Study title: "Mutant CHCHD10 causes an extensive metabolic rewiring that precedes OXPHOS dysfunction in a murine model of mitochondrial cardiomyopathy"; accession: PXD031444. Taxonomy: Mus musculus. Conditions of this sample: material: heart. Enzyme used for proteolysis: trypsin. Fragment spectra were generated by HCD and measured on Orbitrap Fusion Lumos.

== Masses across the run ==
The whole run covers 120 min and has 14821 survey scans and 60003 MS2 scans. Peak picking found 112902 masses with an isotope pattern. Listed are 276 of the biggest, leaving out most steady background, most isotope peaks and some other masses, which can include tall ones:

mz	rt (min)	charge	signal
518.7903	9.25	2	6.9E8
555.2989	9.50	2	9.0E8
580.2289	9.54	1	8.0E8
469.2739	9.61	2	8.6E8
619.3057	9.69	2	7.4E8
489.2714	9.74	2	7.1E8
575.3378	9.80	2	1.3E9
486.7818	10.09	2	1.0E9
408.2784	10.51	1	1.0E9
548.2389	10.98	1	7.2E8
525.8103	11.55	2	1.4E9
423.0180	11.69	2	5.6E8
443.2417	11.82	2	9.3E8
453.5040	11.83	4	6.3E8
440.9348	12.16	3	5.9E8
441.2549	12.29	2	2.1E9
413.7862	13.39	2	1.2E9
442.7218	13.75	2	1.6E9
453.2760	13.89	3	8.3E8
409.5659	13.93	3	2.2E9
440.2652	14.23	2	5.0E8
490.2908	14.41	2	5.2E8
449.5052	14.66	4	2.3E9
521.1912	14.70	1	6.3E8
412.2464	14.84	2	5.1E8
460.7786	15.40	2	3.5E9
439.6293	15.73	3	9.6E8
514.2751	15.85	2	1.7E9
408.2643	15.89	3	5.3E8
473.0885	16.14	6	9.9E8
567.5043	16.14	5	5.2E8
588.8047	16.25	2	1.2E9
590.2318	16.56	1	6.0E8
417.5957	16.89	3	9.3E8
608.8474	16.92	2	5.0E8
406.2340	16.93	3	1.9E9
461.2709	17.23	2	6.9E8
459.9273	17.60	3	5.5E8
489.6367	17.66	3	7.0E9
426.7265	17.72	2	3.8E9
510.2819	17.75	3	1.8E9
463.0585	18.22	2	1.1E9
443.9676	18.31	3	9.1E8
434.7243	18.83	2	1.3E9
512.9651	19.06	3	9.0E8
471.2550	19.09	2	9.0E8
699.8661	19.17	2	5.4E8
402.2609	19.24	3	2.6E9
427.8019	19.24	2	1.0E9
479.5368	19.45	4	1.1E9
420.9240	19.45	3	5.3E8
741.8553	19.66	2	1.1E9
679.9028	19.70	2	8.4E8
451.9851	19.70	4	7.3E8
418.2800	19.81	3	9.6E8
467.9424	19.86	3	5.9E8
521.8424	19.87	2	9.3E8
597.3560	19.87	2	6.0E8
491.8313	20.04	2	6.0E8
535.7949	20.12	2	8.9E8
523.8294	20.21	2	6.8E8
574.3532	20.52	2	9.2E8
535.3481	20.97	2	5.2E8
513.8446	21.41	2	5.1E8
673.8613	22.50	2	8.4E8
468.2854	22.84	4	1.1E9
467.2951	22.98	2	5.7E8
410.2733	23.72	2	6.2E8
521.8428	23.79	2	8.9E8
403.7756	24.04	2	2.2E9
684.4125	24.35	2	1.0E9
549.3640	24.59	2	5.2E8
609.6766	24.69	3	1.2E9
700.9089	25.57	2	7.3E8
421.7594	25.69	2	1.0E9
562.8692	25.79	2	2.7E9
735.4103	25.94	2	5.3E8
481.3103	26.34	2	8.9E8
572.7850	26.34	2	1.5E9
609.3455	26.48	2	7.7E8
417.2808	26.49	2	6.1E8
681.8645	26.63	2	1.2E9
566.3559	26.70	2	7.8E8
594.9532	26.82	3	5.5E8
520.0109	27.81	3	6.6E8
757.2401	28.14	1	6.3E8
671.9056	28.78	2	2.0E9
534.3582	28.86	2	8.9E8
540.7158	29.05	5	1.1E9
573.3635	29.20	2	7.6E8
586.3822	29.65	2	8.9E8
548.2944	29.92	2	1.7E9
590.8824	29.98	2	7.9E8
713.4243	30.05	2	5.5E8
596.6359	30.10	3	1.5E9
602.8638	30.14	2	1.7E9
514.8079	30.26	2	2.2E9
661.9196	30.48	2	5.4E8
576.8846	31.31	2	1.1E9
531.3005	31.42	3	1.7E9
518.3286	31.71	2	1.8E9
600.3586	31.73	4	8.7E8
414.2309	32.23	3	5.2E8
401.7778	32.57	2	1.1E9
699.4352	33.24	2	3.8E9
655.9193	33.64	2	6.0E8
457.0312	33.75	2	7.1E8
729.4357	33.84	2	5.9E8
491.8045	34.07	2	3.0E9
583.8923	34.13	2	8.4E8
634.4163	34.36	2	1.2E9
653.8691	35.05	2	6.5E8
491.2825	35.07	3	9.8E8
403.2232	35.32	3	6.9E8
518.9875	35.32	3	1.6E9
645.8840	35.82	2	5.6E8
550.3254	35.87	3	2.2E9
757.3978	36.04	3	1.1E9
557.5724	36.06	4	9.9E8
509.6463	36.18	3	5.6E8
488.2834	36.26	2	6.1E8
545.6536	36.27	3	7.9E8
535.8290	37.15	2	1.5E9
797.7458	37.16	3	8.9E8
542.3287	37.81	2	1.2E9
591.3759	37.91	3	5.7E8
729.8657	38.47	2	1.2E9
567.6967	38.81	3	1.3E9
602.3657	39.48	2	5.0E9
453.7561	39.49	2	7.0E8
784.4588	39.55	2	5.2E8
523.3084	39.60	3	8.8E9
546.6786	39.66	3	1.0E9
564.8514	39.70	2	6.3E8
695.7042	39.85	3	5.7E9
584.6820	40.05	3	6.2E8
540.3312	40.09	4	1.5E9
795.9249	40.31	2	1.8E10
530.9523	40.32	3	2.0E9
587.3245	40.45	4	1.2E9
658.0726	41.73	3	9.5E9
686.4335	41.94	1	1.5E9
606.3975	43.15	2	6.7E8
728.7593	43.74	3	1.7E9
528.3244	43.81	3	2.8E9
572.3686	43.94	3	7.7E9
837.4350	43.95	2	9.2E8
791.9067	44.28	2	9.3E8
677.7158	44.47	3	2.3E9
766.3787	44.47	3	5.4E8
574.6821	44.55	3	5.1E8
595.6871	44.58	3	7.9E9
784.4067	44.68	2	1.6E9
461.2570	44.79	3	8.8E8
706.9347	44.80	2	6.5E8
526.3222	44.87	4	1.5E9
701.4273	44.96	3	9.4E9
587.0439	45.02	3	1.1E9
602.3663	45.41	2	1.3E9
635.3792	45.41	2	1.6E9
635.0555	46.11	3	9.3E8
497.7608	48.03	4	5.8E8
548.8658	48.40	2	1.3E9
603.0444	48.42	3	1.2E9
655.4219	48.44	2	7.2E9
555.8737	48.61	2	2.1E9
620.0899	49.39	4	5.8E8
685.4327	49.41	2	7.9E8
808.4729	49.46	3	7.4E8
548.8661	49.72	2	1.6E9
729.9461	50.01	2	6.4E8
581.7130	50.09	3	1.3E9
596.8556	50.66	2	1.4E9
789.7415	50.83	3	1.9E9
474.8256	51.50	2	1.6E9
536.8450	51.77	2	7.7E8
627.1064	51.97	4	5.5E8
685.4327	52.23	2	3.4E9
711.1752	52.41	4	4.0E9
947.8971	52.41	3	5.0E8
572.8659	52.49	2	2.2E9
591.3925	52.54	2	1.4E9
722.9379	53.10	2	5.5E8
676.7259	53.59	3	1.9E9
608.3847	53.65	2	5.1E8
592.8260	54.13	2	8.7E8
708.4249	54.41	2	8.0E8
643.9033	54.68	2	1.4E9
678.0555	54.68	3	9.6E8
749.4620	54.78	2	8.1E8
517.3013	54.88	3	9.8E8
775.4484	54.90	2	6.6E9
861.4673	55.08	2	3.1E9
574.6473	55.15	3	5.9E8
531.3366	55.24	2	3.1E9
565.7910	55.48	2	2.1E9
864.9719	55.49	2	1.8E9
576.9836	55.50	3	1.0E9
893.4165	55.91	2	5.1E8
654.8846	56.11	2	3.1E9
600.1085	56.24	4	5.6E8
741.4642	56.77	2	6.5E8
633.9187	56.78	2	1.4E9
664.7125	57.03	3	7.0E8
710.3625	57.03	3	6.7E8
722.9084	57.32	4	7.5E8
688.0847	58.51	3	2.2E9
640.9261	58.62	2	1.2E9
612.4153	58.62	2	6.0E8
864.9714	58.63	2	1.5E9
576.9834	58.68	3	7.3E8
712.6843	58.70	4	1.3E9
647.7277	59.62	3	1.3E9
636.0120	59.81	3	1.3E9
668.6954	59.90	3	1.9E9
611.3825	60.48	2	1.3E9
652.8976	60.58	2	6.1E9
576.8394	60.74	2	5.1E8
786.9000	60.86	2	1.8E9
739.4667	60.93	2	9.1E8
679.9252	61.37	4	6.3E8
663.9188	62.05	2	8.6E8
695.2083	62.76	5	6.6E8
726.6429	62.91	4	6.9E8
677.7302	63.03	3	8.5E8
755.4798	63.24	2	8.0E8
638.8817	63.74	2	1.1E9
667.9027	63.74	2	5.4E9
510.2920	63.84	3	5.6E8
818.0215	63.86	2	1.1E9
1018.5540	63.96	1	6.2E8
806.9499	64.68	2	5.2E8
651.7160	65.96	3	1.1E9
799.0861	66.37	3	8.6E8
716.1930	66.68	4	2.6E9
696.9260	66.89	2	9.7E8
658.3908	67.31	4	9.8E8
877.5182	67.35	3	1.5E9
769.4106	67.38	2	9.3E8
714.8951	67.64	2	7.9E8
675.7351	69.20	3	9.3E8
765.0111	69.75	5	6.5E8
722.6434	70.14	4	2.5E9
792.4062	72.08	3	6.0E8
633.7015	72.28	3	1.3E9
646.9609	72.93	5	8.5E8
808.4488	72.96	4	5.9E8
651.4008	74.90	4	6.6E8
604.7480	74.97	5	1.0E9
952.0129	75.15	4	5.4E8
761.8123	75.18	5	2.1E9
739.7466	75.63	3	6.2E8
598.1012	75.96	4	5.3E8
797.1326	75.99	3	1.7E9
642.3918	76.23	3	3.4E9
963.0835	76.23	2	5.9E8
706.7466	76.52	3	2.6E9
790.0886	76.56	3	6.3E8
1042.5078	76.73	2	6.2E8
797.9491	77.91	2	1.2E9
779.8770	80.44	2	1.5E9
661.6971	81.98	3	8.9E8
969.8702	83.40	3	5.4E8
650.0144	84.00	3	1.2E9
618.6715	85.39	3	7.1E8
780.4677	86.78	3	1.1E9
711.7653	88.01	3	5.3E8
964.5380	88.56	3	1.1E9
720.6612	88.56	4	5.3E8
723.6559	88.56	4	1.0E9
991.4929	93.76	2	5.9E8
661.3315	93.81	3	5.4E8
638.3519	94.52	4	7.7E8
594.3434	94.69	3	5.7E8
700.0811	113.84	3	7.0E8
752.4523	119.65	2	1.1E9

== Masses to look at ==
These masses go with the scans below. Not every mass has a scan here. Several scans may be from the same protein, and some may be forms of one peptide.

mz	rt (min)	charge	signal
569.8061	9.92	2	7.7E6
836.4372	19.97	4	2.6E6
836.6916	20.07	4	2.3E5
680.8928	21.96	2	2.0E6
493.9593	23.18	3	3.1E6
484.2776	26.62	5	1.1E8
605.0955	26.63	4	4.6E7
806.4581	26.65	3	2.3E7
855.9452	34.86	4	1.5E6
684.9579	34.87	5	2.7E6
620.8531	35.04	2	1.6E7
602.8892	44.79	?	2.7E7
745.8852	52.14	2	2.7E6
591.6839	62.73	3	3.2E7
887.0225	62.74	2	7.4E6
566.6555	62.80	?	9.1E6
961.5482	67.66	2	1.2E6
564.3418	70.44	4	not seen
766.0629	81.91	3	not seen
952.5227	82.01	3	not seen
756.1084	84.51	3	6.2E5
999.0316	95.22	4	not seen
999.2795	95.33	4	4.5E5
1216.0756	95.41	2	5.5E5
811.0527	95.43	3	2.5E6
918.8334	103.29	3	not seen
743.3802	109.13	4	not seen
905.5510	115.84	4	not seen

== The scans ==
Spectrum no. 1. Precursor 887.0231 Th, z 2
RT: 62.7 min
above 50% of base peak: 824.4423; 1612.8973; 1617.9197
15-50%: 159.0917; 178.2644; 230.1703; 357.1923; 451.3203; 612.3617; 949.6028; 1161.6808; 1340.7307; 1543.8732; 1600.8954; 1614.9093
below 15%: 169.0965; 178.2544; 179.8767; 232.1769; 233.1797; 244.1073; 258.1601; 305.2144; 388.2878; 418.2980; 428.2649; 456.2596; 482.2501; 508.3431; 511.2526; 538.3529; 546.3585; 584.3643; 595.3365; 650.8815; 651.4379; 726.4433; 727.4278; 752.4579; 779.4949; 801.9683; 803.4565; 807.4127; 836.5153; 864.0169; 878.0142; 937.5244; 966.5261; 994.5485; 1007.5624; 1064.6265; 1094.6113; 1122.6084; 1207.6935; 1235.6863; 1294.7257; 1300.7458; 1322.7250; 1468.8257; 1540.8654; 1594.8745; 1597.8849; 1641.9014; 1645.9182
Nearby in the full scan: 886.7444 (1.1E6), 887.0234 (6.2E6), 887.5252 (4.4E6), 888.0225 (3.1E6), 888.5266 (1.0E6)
Candidate: LGWVRPDLGQLSK(tmtpro)
Posterior probability: 0.99
Competing matches: none in contention
Assigned peaks: 159.0917: immonium W, 244.1073: internal GW, 305.2144: tag ion, 357.1923: b3, 428.2649: a4, 451.3203: y1, 456.2596: b4, 511.2526: internal PDLGQ, 538.3529: y2, 584.3643: a5, 595.3365: b5-NH3, 612.3617: b5, 650.8815: y9-NH3 2+, 651.4379: y3, 779.4949: y4, 801.9683: y11 2+, 807.4127: b7-NH3, 824.4423: b7, 836.5153: y5, 878.0142: precursor-H2O 2+, 937.5244: b8, 949.6028: y6, 994.5485: b9, 1064.6265: y7, 1094.6113: a10, 1122.6084: b10, 1161.6808: y8, 1207.6935: a11, 1235.6863: b11, 1294.7257: a12, 1300.7458: y9-NH3, 1322.7250: b12

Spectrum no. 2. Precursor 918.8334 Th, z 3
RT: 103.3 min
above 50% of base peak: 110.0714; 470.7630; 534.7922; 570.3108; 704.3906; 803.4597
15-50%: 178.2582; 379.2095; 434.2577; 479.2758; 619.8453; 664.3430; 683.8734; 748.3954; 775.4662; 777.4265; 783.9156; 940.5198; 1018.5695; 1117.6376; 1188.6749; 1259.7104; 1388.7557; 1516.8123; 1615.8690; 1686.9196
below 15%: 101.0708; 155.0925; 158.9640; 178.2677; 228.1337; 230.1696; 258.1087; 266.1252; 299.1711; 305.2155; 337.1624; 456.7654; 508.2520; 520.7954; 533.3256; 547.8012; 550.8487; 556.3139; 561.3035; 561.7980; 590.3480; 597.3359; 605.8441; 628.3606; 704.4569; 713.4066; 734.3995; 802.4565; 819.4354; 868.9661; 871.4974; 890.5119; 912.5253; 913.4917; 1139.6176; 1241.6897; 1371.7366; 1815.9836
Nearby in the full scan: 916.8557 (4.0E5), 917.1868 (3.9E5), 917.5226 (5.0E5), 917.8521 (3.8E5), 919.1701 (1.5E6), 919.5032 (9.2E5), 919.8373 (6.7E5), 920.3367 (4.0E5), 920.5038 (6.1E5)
Candidate: (tmtpro)-EVGNVHQAVQEAAVQLLGVEGRF
Posterior probability: 0.99
Competing matches: none in contention
Assigned peaks: 101.0708: immonium Q, 110.0714: immonium H, 228.1337: internal VQ, 258.1087: internal QE, 266.1252: internal HQ, 299.1711: internal QAV, 305.2155: tag ion, 337.1624: internal HQA, 379.2095: y3, 434.2577: b1, 470.7630: b6 2+, 508.2520: y4, 533.3256: b2, 534.7922: b7 2+, 561.3035: b8-H2O 2+, 561.7980: b8-NH3 2+, 570.3108: b8 2+, 590.3480: b3, 619.8453: b9 2+, 664.3430: y6, 683.8734: b10 2+, 704.3906: b4, 748.3954: b11 2+, 775.4662: a5, 777.4265: y7, 783.9156: b12 2+, 803.4597: b5, 819.4354: b13 2+, 868.9661: b14 2+, 890.5119: y8, 912.5253: a6, 940.5198: b6, 1018.5695: y9, 1117.6376: y10, 1139.6176: b8, 1188.6749: y11, 1259.7104: y12, 1371.7366: y13-NH3, 1388.7557: y13, 1516.8123: y14, 1615.8690: y15, 1686.9196: y16

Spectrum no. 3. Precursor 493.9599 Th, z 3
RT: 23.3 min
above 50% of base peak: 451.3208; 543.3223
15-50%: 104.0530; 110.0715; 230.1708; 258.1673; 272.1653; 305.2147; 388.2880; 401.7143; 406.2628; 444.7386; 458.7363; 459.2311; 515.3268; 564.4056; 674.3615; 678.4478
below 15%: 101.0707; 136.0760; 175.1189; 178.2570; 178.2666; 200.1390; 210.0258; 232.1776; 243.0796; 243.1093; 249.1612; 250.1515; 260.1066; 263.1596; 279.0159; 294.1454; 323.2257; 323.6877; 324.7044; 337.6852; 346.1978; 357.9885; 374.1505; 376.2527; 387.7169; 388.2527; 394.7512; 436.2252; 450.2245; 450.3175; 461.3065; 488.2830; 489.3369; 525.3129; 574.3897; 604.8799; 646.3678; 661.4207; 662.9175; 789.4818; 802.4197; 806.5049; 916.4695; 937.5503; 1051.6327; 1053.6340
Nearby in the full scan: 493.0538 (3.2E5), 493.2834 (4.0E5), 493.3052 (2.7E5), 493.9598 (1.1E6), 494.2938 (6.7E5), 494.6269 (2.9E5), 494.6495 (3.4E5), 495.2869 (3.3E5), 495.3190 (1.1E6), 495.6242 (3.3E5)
Candidate: (tmtpro)-THMQNIK(tmtpro)
Posterior probability: 0.99
Competing matches: none in contention
Assigned peaks: 101.0707: immonium Q, 104.0530: immonium M, 110.0715: immonium H, 243.1093: internal QN, 260.1066: internal MQ, 263.1596: b2-H2O 2+, 272.1653: b2 2+, 305.2147: tag ion, 337.6852: b3 2+, 374.1505: internal MQN, 401.7143: b4 2+, 406.2628: b1, 450.2245: b5-NH3 2+, 451.3208: y1, 458.7363: b5 2+, 488.2830: precursor-NH3 3+, 515.3268: a2, 525.3129: b2-H2O, 543.3223: b2, 564.4056: y2, 646.3678: a3, 661.4207: y3-NH3, 674.3615: b3, 678.4478: y3, 789.4818: y4-NH3, 802.4197: b4, 806.5049: y4, 916.4695: b5, 937.5503: y5

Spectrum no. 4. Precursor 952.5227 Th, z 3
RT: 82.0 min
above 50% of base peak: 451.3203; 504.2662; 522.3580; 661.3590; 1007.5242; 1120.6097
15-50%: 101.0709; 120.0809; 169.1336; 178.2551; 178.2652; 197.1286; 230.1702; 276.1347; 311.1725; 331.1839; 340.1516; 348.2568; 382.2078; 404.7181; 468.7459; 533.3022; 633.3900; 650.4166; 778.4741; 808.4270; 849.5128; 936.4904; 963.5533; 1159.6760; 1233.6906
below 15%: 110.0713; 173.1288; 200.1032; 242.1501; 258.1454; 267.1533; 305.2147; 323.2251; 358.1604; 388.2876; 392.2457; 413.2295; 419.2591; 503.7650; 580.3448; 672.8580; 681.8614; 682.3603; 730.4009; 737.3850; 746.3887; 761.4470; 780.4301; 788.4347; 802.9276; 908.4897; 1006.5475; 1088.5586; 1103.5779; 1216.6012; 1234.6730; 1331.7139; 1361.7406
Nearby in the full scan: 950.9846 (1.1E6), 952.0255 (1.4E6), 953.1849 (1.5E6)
Candidate: (tmtpro)-NNQFQALLQYGDPVNAQQAK(tmtpro)
Posterior probability: 0.90
Competing matches: none in contention
Assigned peaks: 101.0709: immonium Q, 120.0809: immonium F, 169.1336: internal PV-CO, 197.1286: internal PV, 200.1032: internal QA, 242.1501: internal LQ, 276.1347: internal QF, 305.2147: tag ion, 311.1725: internal PVN, 382.2078: internal PVNA, 419.2591: b1, 451.3203: y1, 522.3580: y2, 533.3022: b2, 580.3448: y8 2+, 633.3900: y3-NH3, 650.4166: y3, 661.3590: b3, 761.4470: y4-NH3, 778.4741: y4, 780.4301: a4, 802.9276: y12-H2O 2+, 808.4270: b4, 849.5128: y5, 908.4897: a5, 936.4904: b5, 963.5533: y6, 1007.5242: b6, 1103.5779: b7-NH3, 1120.6097: b7, 1159.6760: y8, 1233.6906: b8, 1331.7139: y10, 1361.7406: b9

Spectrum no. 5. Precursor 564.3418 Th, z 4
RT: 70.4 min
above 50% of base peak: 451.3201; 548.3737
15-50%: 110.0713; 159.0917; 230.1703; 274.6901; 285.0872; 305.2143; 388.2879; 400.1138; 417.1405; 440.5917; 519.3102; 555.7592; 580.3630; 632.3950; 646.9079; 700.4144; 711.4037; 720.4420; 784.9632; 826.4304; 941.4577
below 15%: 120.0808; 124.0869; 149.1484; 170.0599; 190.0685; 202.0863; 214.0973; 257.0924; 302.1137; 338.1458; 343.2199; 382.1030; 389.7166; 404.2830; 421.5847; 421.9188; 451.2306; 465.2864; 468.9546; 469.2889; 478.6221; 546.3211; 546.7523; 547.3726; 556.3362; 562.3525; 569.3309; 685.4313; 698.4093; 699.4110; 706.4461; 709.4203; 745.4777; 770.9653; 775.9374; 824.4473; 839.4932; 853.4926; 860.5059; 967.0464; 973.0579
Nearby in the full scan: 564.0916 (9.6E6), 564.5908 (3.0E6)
Candidate: (tmtpro)-VDLIDK(tmtpro)FEHPK(tmtpro) picked at isotope +1
Posterior probability: 0.99
Competing matches: none in contention
Assigned peaks: 110.0713: immonium H, 120.0808: immonium F, 274.6901: y2 2+, 305.2143: tag ion, 343.2199: y3 2+, 404.2830: b1, 451.3201: y1, 465.2864: y6 3+, 519.3102: b2, 548.3737: y2, 569.3309: b9 3+, 632.3950: b3, 646.9079: b6 2+, 685.4313: y3, 709.4203: internal K(tmtpro)FE, 720.4420: b7 2+, 745.4777: b4, 784.9632: b8 2+, 824.4473: internal DK(tmtpro)FE, 853.4926: b9 2+, 860.5059: b5

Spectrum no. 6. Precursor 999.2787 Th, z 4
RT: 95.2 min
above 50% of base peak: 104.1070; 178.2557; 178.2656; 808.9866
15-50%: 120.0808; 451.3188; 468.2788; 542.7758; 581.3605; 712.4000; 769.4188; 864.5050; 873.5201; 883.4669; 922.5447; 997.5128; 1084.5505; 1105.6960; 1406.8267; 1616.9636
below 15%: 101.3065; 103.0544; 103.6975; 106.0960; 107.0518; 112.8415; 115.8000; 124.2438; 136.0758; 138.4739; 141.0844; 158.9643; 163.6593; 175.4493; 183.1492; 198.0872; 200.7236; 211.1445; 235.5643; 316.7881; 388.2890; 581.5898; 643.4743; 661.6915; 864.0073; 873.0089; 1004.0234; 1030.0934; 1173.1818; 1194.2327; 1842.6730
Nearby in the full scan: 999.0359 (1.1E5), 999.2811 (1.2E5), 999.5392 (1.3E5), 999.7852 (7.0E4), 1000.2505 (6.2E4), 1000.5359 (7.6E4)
Candidate: (tmtpro)-YLMGNNSSEDSFLTANTVQPLAETGLQLSK(tmtpro)R picked at isotope +1
Posterior probability: 0.85
Competing matches: none in contention
Assigned peaks: 120.0808: immonium F, 136.0758: immonium Y, 183.1492: internal PL-CO, 211.1445: internal PL, 468.2788: b1, 581.3605: b2, 712.4000: b3, 769.4188: b4, 808.9866: y12 2+, 864.0073: y13-H2O 2+, 864.5050: y13-NH3 2+, 873.0089: y13 2+, 883.4669: b5, 922.5447: y14 2+, 997.5128: b6, 1030.0934: y16 2+, 1084.5505: b7, 1105.6960: y7, 1406.8267: y10, 1616.9636: y12

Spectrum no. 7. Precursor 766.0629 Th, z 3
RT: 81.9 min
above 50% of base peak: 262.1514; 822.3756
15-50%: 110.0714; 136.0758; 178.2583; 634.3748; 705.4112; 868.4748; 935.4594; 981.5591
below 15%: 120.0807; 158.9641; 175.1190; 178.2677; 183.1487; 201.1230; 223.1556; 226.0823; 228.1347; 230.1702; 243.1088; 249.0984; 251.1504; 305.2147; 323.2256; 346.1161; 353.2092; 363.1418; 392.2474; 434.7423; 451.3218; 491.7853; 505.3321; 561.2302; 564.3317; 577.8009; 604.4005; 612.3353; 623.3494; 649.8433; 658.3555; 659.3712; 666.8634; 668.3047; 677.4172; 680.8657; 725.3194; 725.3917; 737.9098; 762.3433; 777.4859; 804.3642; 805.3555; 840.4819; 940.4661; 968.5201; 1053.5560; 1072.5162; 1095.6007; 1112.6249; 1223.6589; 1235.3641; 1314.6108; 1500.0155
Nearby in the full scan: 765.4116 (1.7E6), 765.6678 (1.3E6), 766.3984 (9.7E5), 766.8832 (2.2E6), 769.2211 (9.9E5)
Candidate: (tmtpro)-SLEAYLNQHLPGFGSDSR picked at isotope +1
Posterior probability: 0.99
Competing matches: none in contention
Assigned peaks: 110.0714: immonium H, 120.0807: immonium F, 136.0758: immonium Y, 175.1190: y1, 223.1556: internal HL-CO, 228.1347: internal LN, 243.1088: internal NQ, 251.1504: internal HL, 262.1514: y2, 305.2147: tag ion, 392.2474: b1, 505.3321: b2, 561.2302: internal PGFGSD, 634.3748: b3, 668.3047: y6, 677.4172: a4, 680.8657: b9 2+, 705.4112: b4, 725.3194: y7, 804.3642: y8-H2O, 805.3555: y8-NH3, 822.3756: y8, 840.4819: a5, 868.4748: b5, 935.4594: y9, 981.5591: b6, 1072.5162: y10, 1095.6007: b7, 1223.6589: b8, 1314.6108: y12

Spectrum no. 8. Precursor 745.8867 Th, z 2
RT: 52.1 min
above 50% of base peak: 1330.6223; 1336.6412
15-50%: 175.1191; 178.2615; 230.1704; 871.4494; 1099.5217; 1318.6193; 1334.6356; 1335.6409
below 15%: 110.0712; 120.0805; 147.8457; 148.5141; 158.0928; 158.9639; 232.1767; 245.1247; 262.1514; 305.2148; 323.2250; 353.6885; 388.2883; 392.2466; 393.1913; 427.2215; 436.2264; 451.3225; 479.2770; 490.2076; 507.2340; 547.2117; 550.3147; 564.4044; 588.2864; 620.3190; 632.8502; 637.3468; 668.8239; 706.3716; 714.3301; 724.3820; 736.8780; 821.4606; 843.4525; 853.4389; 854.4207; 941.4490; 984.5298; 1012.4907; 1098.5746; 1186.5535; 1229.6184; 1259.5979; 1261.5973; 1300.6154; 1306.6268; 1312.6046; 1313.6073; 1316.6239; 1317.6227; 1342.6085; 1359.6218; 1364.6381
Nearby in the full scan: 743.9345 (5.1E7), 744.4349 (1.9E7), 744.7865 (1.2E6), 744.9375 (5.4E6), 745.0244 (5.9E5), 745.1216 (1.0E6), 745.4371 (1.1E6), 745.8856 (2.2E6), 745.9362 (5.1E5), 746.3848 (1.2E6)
Candidate: (tmtpro)-SSASSFLNMSR
Posterior probability: 0.99
Competing matches: none in contention
Assigned peaks: 120.0805: immonium F, 158.0928: y1-NH3, 175.1191: y1, 245.1247: y2-NH3, 262.1514: y2, 305.2148: tag ion, 392.2466: b1, 393.1913: y3, 479.2770: b2, 490.2076: y4-NH3, 507.2340: y4, 550.3147: b3, 620.3190: y5, 637.3468: b4, 706.3716: b5-H2O, 724.3820: b5, 736.8780: precursor-H2O 2+, 843.4525: a6, 853.4389: b6-H2O, 854.4207: y7, 871.4494: b6, 941.4490: y8, 984.5298: b7, 1012.4907: y9, 1098.5746: b8, 1099.5217: y10, 1229.6184: b9

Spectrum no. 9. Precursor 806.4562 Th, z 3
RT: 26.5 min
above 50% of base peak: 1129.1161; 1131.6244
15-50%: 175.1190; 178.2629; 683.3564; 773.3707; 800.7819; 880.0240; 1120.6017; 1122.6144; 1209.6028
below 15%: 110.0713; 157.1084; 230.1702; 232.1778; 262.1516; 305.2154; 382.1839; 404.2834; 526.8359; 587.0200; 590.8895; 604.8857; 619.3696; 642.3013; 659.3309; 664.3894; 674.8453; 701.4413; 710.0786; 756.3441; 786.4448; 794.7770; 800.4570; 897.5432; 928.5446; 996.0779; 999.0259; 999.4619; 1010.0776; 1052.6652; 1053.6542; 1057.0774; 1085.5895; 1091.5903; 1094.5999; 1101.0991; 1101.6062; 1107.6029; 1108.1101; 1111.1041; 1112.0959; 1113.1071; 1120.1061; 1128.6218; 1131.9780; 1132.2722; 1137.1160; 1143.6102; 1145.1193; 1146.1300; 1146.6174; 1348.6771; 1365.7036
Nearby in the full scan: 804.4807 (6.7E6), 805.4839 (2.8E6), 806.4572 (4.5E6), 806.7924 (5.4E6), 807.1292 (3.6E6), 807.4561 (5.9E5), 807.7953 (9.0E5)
Candidate: (tmtpro)-VK(tmtpro)TDRPLPENPYHSR
Posterior probability: 0.99
Competing matches: none in contention
Assigned peaks: 110.0713: immonium H, 157.1084: y1-H2O, 175.1190: y1, 262.1516: y2, 305.2154: tag ion, 382.1839: y3-NH3, 404.2834: b1, 526.8359: b4 2+, 604.8857: b5 2+, 642.3013: y5-NH3, 659.3309: y5, 674.8453: y11-NH3 2+, 683.3564: y11 2+, 701.4413: b7-NH3 2+, 756.3441: y6-NH3, 773.3707: y6, 800.4570: precursor-H2O 3+, 800.7819: precursor-NH3 3+, 880.0240: b10 2+, 928.5446: b11 2+, 999.0259: y14-NH3 2+, 999.4619: y8, 1010.0776: b12 2+, 1052.6652: b4, 1209.6028: y10, 1348.6771: y11-NH3, 1365.7036: y11

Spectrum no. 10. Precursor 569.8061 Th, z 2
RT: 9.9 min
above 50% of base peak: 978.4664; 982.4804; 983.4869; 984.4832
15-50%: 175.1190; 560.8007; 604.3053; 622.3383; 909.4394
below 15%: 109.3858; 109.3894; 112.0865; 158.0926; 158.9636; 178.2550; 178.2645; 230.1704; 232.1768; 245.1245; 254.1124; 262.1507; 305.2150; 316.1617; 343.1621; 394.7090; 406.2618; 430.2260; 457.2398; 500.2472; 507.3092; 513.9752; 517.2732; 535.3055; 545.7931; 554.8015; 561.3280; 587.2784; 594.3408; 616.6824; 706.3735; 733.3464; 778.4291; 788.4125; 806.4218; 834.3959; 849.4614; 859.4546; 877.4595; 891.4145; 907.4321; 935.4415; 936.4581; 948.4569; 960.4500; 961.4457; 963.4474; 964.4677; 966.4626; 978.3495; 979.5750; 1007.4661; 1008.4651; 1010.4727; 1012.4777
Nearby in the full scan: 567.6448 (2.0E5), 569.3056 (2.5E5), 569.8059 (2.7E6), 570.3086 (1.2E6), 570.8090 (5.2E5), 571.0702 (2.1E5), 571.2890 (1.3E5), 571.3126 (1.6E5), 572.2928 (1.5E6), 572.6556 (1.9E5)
Candidate: (tmtpro)-TESPSASR
Posterior probability: 0.99
Competing matches: none in contention
Assigned peaks: 112.0865: immonium R-NH3, 158.0926: y1-NH3, 175.1190: y1, 245.1245: y2-NH3, 262.1507: y2, 305.2150: tag ion, 316.1617: y3-NH3, 343.1621: internal SPSA, 406.2618: b1, 500.2472: y5-NH3, 507.3092: a2, 517.2732: y5, 535.3055: b2, 560.8007: precursor-H2O 2+, 587.2784: y6-NH3, 594.3408: a3, 604.3053: y6, 622.3383: b3, 733.3464: y7, 778.4291: a5, 788.4125: b5-H2O, 806.4218: b5, 849.4614: a6, 859.4546: b6-H2O, 877.4595: b6

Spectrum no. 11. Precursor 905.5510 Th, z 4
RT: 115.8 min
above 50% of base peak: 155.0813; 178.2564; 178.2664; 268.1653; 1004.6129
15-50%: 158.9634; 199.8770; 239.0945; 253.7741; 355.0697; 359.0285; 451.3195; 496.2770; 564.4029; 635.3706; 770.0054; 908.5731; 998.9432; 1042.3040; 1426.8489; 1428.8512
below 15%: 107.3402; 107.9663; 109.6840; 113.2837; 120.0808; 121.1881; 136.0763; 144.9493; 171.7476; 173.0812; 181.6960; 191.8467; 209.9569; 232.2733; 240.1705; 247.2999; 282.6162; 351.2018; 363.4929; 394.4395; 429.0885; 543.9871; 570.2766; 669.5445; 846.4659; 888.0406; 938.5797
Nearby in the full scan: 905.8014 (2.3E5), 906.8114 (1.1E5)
Candidate: PGIVELPTLEELK(tmtpro)VEEVK(tmtpro)VSSAVLK(tmtpro)
Posterior probability: 0.90
Competing matches: none in contention
Assigned peaks: 155.0813: b2, 240.1705: a3, 268.1653: b3, 451.3195: y1, 496.2770: b5, 564.4029: y2, 570.2766: internal PTLEE, 770.0054: y9 2+, 908.5731: y6

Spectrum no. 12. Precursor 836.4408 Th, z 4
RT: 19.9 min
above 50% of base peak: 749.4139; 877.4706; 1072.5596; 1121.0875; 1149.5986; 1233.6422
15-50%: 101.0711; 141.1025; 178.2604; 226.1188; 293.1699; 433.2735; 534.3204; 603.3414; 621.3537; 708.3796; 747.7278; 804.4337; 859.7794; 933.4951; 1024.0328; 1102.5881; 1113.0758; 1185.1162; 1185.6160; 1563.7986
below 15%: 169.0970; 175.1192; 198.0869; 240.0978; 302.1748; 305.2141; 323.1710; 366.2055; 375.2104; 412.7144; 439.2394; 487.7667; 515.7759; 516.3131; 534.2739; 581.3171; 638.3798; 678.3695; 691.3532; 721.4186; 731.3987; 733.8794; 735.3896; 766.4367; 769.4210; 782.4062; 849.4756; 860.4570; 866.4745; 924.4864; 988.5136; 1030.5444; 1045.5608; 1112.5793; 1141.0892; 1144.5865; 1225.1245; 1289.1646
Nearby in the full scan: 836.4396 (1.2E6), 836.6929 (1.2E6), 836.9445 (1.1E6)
Candidate: (tmtpro)-QTSQQPAGPPAQQRPPPQGGPPQPGPGPQR
Posterior probability: 0.99
Competing matches: none in contention
Assigned peaks: 101.0711: immonium Q, 141.1025: internal PA-CO, 169.0970: internal PA, 175.1192: y1, 226.1188: internal QP, 305.2141: tag ion, 323.1710: internal PPQ, 433.2735: b1, 439.2394: y4-H2O, 515.7759: y10 2+, 516.3131: b2-H2O, 534.3204: b2, 581.3171: internal PAQQR, 603.3414: b3-H2O, 621.3537: b3, 678.3695: internal PPAQQR, 691.3532: y7-NH3, 708.3796: y7, 721.4186: a4, 731.3987: b4-H2O, 733.8794: y15 2+, 747.7278: y22 3+, 749.4139: b4, 782.4062: y16 2+, 849.4756: a5, 860.4570: y17 2+, 877.4706: b5, 924.4864: y18 2+, 933.4951: y9, 988.5136: y19 2+, 1024.0328: y20 2+, 1030.5444: y10, 1045.5608: b7, 1072.5596: y21 2+, 1102.5881: b8, 1112.5793: y22-NH3 2+, 1113.0758: y22-NH3 2+ 13C, 1121.0875: y22 2+, 1141.0892: y23-NH3 2+, 1144.5865: y12, 1149.5986: y23 2+, 1185.1162: y24 2+, 1185.6160: y24 2+ 13C, 1225.1245: y25-NH3 2+, 1233.6422: y25 2+, 1289.1646: y26-NH3 2+, 1563.7986: y16

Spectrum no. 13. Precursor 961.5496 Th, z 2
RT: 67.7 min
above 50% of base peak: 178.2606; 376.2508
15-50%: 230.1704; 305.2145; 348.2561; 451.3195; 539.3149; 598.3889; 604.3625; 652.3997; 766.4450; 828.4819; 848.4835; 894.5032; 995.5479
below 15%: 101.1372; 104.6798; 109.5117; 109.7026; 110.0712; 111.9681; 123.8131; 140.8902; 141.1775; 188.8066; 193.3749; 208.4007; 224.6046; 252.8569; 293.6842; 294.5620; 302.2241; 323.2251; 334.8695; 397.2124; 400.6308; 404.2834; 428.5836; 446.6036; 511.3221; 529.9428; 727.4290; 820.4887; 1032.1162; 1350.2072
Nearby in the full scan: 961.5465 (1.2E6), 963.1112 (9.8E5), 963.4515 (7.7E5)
Candidate: (tmtpro)-AYLNQTVTEFK(tmtpro)
Posterior probability: 0.99
Competing matches: none in contention
Assigned peaks: 305.2145: tag ion, 348.2561: a1, 376.2508: b1, 451.3195: y1, 511.3221: a2, 539.3149: b2, 598.3889: y2, 652.3997: b3, 727.4290: y3, 766.4450: b4, 828.4819: y4, 894.5032: b5, 995.5479: b6

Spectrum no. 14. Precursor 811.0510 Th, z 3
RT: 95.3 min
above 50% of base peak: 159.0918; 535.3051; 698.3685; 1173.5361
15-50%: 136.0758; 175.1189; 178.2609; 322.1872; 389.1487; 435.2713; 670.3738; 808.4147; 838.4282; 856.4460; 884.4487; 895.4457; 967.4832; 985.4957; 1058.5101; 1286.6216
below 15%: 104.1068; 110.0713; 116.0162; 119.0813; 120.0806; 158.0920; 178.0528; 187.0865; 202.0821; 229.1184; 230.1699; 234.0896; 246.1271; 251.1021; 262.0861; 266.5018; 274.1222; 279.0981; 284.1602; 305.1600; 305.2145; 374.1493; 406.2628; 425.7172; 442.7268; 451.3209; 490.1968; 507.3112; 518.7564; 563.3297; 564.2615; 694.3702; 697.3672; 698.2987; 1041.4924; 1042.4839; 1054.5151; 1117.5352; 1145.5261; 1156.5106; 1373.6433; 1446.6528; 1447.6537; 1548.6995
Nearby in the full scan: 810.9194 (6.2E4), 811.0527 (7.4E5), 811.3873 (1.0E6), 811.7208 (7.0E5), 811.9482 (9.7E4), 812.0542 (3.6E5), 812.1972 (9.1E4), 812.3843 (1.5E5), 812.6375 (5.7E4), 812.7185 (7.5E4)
Candidate: (tmtpro)-TEYWTC(cam)LDYSNMQLFR
Posterior probability: 0.99
Competing matches: none in contention
Assigned peaks: 120.0806: immonium F, 136.0758: immonium Y, 158.0920: y1-NH3, 159.0918: immonium W, 175.1189: y1, 202.0821: internal SN, 229.1184: internal LD, 234.0896: internal TC(cam)-CO, 246.1271: internal C(cam)L-CO, 251.1021: internal YS, 262.0861: internal TC(cam), 274.1222: internal C(cam)L, 279.0981: internal DY, 305.1600: y2-NH3, 305.2145: tag ion, 322.1872: y2, 374.1493: internal NMQ, 389.1487: internal C(cam)LD, 406.2628: b1, 435.2713: y3, 490.1968: internal TC(cam)LD, 507.3112: a2, 535.3051: b2, 563.3297: y4, 670.3738: a3, 694.3702: y5, 698.3685: b3, 808.4147: y6, 884.4487: b4, 895.4457: y7, 967.4832: b5-H2O, 985.4957: b5, 1041.4924: y8-NH3, 1058.5101: y8, 1117.5352: a6, 1145.5261: b6, 1156.5106: y9-NH3, 1173.5361: y9, 1286.6216: y10, 1373.6433: b8, 1446.6528: y11, 1447.6537: y11 13C

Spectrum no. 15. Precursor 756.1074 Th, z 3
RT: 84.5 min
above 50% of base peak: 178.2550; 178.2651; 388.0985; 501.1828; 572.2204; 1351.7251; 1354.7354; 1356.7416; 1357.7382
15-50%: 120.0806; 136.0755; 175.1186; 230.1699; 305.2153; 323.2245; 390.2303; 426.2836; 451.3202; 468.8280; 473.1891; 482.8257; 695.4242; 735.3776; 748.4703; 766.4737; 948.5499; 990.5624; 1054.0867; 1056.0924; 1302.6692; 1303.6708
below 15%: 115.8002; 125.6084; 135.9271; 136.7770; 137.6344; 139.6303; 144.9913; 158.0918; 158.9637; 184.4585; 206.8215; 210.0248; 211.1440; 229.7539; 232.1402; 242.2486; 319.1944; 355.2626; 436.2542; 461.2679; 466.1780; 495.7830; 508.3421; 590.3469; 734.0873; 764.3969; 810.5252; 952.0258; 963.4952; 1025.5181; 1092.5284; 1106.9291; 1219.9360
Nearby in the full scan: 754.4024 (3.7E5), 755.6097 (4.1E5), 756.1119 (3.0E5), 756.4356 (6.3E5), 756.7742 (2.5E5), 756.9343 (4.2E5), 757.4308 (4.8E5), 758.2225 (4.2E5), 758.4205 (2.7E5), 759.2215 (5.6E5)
Candidate: (tmtpro)-K(tmtpro)NLPLELDFLNEGR
Posterior probability: 0.99
Competing matches: none in contention
Assigned peaks: 120.0806: immonium F, 158.0918: y1-NH3, 175.1186: y1, 232.1402: y2, 305.2153: tag ion, 426.2836: b2 2+, 482.8257: b3 2+, 735.3776: y6, 766.4737: b8 2+, 963.4952: y8, 1092.5284: y9, 1302.6692: y11, 1303.6708: y11 13C

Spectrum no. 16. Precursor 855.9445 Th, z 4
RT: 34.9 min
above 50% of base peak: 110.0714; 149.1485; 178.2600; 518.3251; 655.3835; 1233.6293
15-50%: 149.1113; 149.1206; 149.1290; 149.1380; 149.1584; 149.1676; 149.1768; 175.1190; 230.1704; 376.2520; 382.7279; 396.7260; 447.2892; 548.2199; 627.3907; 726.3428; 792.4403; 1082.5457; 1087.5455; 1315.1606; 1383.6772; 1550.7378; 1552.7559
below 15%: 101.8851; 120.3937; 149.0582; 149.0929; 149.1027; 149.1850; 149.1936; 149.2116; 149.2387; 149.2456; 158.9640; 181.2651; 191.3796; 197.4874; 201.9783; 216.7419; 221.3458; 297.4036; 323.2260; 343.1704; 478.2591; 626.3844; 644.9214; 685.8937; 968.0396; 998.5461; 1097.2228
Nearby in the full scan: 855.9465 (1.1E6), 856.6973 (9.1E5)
Candidate: (tmtpro)-AAAHHYGAQC(cam)DK(tmtpro)TNK(tmtpro)EFMLC(cam)R
Posterior probability: 0.90
Competing matches: none in contention
Assigned peaks: 110.0714: immonium H, 175.1190: y1, 376.2520: b1, 396.7260: b5 2+, 447.2892: b2, 478.2591: b6 2+, 518.3251: b3, 627.3907: a4, 655.3835: b4, 726.3428: y5, 792.4403: b5, 968.0396: y10 2+, 1233.6293: y15 2+, 1315.1606: y16 2+, 1383.6772: y17 2+

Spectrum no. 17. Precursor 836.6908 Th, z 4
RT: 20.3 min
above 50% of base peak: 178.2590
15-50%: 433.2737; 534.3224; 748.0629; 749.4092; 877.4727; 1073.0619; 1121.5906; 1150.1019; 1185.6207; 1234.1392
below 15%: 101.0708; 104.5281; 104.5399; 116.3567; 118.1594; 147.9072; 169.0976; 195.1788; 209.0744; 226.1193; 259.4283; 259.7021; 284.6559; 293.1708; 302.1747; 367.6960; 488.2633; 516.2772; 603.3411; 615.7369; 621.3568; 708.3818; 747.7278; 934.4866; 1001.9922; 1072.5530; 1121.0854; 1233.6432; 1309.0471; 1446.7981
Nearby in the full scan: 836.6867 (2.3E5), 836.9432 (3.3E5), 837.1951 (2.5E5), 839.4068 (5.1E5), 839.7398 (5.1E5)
Against scan 12, the neutral mass is about 1.00 Da heavier. The peaks in common include scan 12's b1, b2, b3, b4, b5 and y7. Moved by the same mass, divided by the ion's charge: that scan's y9 to 934.4866, y10 2+ to 516.2772, y21 2+ to 1073.0619, y22 2+ to 1121.5906, y22 3+ to 748.0629.
Candidate: (tmtpro)-QTSQQPAGPPAQQRPPPQGGPPQ(deam)PGPGPQR
Posterior probability: 0.70
Competing matches: none in contention
Assigned peaks: 101.0708: immonium Q, 169.0976: internal PA, 226.1193: internal QP, 433.2737: b1, 516.2772: y10 2+, 534.3224: b2, 603.3411: b3-H2O, 621.3568: b3, 708.3818: y7, 748.0629: y22 3+, 749.4092: b4, 877.4727: b5, 934.4866: y9, 1073.0619: y21 2+, 1121.5906: y22 2+, 1150.1019: y23 2+, 1185.6207: y24 2+, 1234.1392: y25 2+

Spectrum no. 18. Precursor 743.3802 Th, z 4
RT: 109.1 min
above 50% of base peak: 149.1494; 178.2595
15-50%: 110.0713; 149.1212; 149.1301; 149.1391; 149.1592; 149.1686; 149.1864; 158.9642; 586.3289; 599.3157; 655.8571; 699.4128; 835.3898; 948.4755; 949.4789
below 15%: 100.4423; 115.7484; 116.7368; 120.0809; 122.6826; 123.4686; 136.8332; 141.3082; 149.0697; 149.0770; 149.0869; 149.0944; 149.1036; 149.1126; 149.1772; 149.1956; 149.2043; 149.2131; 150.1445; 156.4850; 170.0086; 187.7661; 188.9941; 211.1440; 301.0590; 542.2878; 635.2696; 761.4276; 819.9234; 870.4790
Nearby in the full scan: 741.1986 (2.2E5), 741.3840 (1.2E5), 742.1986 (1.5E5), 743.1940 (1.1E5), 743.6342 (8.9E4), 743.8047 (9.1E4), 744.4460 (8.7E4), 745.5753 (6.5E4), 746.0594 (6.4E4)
Candidate: (tmtpro)-GSHIPENTGIPLMEELISIYC(cam)HR
Posterior probability: 0.85
Competing matches: none in contention
Assigned peaks: 110.0713: immonium H, 586.3289: b3, 599.3157: b9 2+, 635.2696: y4, 655.8571: b10 2+, 699.4128: b4, 835.3898: y6, 948.4755: y7

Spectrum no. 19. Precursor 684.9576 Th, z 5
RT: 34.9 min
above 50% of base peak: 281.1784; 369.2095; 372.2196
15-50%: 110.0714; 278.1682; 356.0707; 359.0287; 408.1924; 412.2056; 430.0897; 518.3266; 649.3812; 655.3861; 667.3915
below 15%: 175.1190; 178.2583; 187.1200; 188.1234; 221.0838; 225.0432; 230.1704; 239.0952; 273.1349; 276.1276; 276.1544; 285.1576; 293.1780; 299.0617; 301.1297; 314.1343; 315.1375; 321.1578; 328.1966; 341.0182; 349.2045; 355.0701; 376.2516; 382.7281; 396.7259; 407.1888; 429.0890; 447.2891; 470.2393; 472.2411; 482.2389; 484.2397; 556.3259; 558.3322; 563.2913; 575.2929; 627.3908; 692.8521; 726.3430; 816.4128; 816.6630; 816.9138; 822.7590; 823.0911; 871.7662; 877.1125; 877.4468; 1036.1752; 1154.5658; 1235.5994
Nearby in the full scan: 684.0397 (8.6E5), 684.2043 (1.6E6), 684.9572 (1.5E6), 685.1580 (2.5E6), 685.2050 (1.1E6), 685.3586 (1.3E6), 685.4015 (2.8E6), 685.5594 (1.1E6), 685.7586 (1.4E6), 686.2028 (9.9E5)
Same neutral mass as scan 16, in a different charge state and at about the same time. Recurring here: scan 16's b1, b2, b3, b4, b5 2+, y1 and y5.
Candidate: (tmtpro)-AAAHHYGAQC(cam)DK(tmtpro)TNK(tmtpro)EFMLC(cam)R
Posterior probability: 0.90
Competing matches: none in contention
Assigned peaks: 110.0714: immonium H, 175.1190: y1, 328.1966: b4 2+, 376.2516: b1, 396.7259: b5 2+, 447.2891: b2, 518.3266: b3, 627.3908: a4, 655.3861: b4, 692.8521: y8-NH3 2+, 726.3430: y5, 822.7590: y15 3+, 823.0911: y15 3+ 13C, 877.1125: y16 3+

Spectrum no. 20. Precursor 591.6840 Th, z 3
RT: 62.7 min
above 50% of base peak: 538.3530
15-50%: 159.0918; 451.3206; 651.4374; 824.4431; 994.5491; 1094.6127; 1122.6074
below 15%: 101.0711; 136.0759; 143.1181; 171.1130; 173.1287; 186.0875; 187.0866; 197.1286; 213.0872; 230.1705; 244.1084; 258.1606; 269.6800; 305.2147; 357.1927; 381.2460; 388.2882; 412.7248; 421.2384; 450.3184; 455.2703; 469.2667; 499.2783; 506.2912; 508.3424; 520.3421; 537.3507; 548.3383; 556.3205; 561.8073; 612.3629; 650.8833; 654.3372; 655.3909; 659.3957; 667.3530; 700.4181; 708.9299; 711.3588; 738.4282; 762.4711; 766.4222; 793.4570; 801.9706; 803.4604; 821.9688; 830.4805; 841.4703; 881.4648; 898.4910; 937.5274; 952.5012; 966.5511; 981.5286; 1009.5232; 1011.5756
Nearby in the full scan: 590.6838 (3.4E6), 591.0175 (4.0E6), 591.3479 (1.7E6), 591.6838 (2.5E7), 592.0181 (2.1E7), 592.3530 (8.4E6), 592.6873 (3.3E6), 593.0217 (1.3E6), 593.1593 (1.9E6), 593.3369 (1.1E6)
Same neutral mass as scan 1, in a different charge state and at about the same time. The peaks in common include that scan's b7, b8, b9, b10, y1, y2, y3 and y11 2+.
Candidate: LGWVRPDLGQLSK(tmtpro)
Posterior probability: 0.99
Competing matches: none in contention
Assigned peaks: 101.0711: immonium Q, 143.1181: a2, 159.0918: immonium W, 171.1130: b2, 186.0875: internal GQ, 213.0872: internal PD, 244.1084: internal GW, 269.6800: y2 2+, 305.2147: tag ion, 357.1927: b3, 381.2460: y4-H2O 2+, 412.7248: b7 2+, 451.3206: y1, 469.2667: b8 2+, 499.2783: internal GWVR, 520.3421: y2-H2O, 538.3530: y2, 561.8073: b10 2+, 612.3629: b5, 650.8833: y9-NH3 2+, 651.4374: y3, 659.3957: y9 2+, 700.4181: y10-NH3 2+, 708.9299: y10 2+, 762.4711: y4-NH3, 793.4570: y11-NH3 2+, 801.9706: y11 2+, 821.9688: y12-NH3 2+, 824.4431: b7, 830.4805: y12 2+, 937.5274: b8, 966.5511: a9, 994.5491: b9, 1094.6127: a10, 1122.6074: b10

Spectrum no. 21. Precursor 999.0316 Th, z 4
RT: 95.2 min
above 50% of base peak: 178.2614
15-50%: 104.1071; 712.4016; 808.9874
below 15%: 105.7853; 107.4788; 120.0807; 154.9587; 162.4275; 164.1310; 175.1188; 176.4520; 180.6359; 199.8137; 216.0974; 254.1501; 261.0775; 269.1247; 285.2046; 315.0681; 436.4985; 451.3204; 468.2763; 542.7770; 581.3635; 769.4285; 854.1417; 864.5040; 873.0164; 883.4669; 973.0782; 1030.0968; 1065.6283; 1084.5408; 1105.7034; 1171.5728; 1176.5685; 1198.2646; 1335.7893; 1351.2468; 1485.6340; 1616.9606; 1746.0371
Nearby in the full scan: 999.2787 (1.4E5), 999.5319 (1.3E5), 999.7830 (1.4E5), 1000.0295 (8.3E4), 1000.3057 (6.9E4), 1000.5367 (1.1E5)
Candidate: (tmtpro)-YLMGNNSSEDSFLTANTVQPLAETGLQLSK(tmtpro)R
Posterior probability: 0.99
Competing matches: none in contention
Assigned peaks: 120.0807: immonium F, 175.1188: y1, 216.0974: internal NT, 468.2763: b1, 581.3635: b2, 712.4016: b3, 769.4285: b4, 808.9874: y12 2+, 864.5040: y13-NH3 2+, 873.0164: y13 2+, 883.4669: b5, 973.0782: y15 2+, 1030.0968: y16 2+, 1084.5408: b7, 1105.7034: y7, 1171.5728: b8, 1335.7893: y9, 1485.6340: b11-NH3, 1616.9606: y12

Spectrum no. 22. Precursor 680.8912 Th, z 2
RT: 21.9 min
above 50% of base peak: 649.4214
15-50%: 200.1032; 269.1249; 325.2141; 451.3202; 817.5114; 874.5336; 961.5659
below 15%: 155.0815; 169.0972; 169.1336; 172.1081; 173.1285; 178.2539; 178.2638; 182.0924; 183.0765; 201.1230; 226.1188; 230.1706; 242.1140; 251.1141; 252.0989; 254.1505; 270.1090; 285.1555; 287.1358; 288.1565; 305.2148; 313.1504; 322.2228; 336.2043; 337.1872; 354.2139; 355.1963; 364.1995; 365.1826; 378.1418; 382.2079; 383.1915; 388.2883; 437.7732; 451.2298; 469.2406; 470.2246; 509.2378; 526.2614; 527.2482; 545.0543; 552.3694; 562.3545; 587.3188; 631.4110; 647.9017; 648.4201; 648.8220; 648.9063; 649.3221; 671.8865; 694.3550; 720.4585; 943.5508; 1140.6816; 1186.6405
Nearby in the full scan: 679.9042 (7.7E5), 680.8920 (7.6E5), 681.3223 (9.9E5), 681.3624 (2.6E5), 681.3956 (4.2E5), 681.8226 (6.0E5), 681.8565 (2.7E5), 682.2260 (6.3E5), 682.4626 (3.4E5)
Candidate: QASISGPAPTK(tmtpro)
Posterior probability: 0.99
Competing matches: none in contention
Assigned peaks: 155.0815: internal GP, 169.0972: internal PA, 172.1081: a2, 173.1285: internal SI-CO, 182.0924: b2-H2O, 183.0765: b2-NH3, 200.1032: b2, 201.1230: internal SI, 226.1188: internal GPA, 242.1140: internal SGP, 269.1249: b3-H2O, 270.1090: b3-NH3, 287.1358: b3, 288.1565: internal SIS, 305.2148: tag ion, 313.1504: internal SGPA, 355.1963: internal ISGP, 382.2079: b4-H2O, 383.1915: b4-NH3, 437.7732: y6 2+, 451.3202: y1, 469.2406: b5-H2O, 470.2246: b5-NH3, 526.2614: b6-H2O, 527.2482: b6-NH3, 552.3694: y2, 631.4110: y3-H2O, 649.4214: y3, 671.8865: precursor-H2O 2+, 694.3550: b8-H2O, 720.4585: y4, 817.5114: y5, 874.5336: y6, 943.5508: y7-H2O, 961.5659: y7

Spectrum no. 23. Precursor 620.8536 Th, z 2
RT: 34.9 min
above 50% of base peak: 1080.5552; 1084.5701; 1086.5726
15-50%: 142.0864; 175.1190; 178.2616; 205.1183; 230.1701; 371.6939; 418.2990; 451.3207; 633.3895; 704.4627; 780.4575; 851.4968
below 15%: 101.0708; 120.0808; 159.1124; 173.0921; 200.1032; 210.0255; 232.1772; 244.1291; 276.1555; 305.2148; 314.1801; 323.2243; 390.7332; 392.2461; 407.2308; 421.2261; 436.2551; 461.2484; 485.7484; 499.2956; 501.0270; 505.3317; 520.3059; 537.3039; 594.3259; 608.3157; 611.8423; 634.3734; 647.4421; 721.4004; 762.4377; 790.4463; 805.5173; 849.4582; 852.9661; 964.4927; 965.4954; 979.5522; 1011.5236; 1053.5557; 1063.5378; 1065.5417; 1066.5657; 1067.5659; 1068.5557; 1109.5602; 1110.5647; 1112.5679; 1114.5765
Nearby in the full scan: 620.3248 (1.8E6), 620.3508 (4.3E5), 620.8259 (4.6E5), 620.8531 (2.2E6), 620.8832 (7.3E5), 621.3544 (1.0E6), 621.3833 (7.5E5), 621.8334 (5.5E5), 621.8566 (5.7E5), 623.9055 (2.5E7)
Candidate: (tmtpro)-SQLFAQSR
Posterior probability: 0.99
Competing matches: none in contention
Assigned peaks: 101.0708: immonium Q, 120.0808: immonium F, 175.1190: y1, 305.2148: tag ion, 392.2461: b1, 461.2484: y4, 520.3059: b2, 608.3157: y5, 611.8423: precursor-H2O 2+, 633.3895: b3, 721.4004: y6, 780.4575: b4, 849.4582: y7, 851.4968: b5, 979.5522: b6

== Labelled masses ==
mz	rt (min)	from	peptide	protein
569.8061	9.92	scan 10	(tmtpro)-TESPSASR	Acad11
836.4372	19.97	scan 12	(tmtpro)-QTSQQPAGPPAQQRPPPQGGPPQPGPGPQR	Syn1
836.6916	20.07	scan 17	(tmtpro)-QTSQQPAGPPAQQRPPPQGGPPQ(deam)PGPGPQR (uncertain)	Syn1, if the peptide is right
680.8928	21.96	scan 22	QASISGPAPTK(tmtpro)	Syn1
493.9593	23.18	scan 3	(tmtpro)-THMQNIK(tmtpro)	Septin9
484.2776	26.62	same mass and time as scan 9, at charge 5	(tmtpro)-VK(tmtpro)TDRPLPENPYHSR	Ndufa8
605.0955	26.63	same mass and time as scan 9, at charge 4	(tmtpro)-VK(tmtpro)TDRPLPENPYHSR	Ndufa8
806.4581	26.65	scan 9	(tmtpro)-VK(tmtpro)TDRPLPENPYHSR	Ndufa8
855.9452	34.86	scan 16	(tmtpro)-AAAHHYGAQC(cam)DK(tmtpro)TNK(tmtpro)EFMLC(cam)R	Ndufa8
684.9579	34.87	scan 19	(tmtpro)-AAAHHYGAQC(cam)DK(tmtpro)TNK(tmtpro)EFMLC(cam)R	Ndufa8
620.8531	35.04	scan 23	(tmtpro)-SQLFAQSR	Acad11
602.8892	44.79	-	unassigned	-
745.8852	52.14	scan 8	(tmtpro)-SSASSFLNMSR	Adck1
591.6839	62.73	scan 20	LGWVRPDLGQLSK(tmtpro)	Ndufa8
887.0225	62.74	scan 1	LGWVRPDLGQLSK(tmtpro)	Ndufa8
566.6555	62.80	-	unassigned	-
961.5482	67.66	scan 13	(tmtpro)-AYLNQTVTEFK(tmtpro)	Usp47
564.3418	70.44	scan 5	(tmtpro)-VDLIDK(tmtpro)FEHPK(tmtpro) picked at isotope +1	Fars2
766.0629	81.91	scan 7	(tmtpro)-SLEAYLNQHLPGFGSDSR picked at isotope +1	Acad11
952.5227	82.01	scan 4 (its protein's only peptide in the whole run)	(tmtpro)-NNQFQALLQYGDPVNAQQAK(tmtpro)	Ptbp2 (rests on one peptide)
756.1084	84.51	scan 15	(tmtpro)-K(tmtpro)NLPLELDFLNEGR	Adck1
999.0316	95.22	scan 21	(tmtpro)-YLMGNNSSEDSFLTANTVQPLAETGLQLSK(tmtpro)R	Acad11
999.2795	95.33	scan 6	(tmtpro)-YLMGNNSSEDSFLTANTVQPLAETGLQLSK(tmtpro)R picked at isotope +1	Acad11
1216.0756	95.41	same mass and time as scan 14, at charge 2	(tmtpro)-TEYWTC(cam)LDYSNMQLFR	Ndufa8
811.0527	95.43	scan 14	(tmtpro)-TEYWTC(cam)LDYSNMQLFR	Ndufa8
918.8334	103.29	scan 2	(tmtpro)-EVGNVHQAVQEAAVQLLGVEGRF	Fars2
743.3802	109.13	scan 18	(tmtpro)-GSHIPENTGIPLMEELISIYC(cam)HR	Acad11
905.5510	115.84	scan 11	PGIVELPTLEELK(tmtpro)VEEVK(tmtpro)VSSAVLK(tmtpro)	Ndufa8

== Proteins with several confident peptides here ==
- Scans 1, 9, 11, 14, 16, 19 and 20: 5 peptides of NADH dehydrogenase [ubiquinone] 1 alpha subcomplex subunit 8 (Ndufa8, Q9DCJ5). These scans cover residues 2-47, 83-98, 115-127 and 131-145 of its 172 residues.
- Scans 2 and 5: 2 peptides of Phenylalanine--tRNA ligase, mitochondrial (Fars2, Q99M01). These scans cover residues 396-406 and 429-451 of its 451 residues.
- Scans 6, 7, 10, 18, 21 and 23: 5 peptides of Acyl-CoA dehydrogenase family member 11 (Acad11, Q80XL6). These scans cover residues 22-39, 272-294, 326-356, 369-376 and 555-562 of its 779 residues.
- Scans 8 and 15: 2 peptides of AarF domain-containing protein kinase 1 (Adck1, Q9D0L4). These scans cover residues 218-231 and 449-459 of its 525 residues.
- Scans 12 and 22: 2 peptides of Synapsin-1 (Syn1, O88935). These scans cover residues 447-476 and 566-576 of its 706 residues. Scan 17 may belong here too.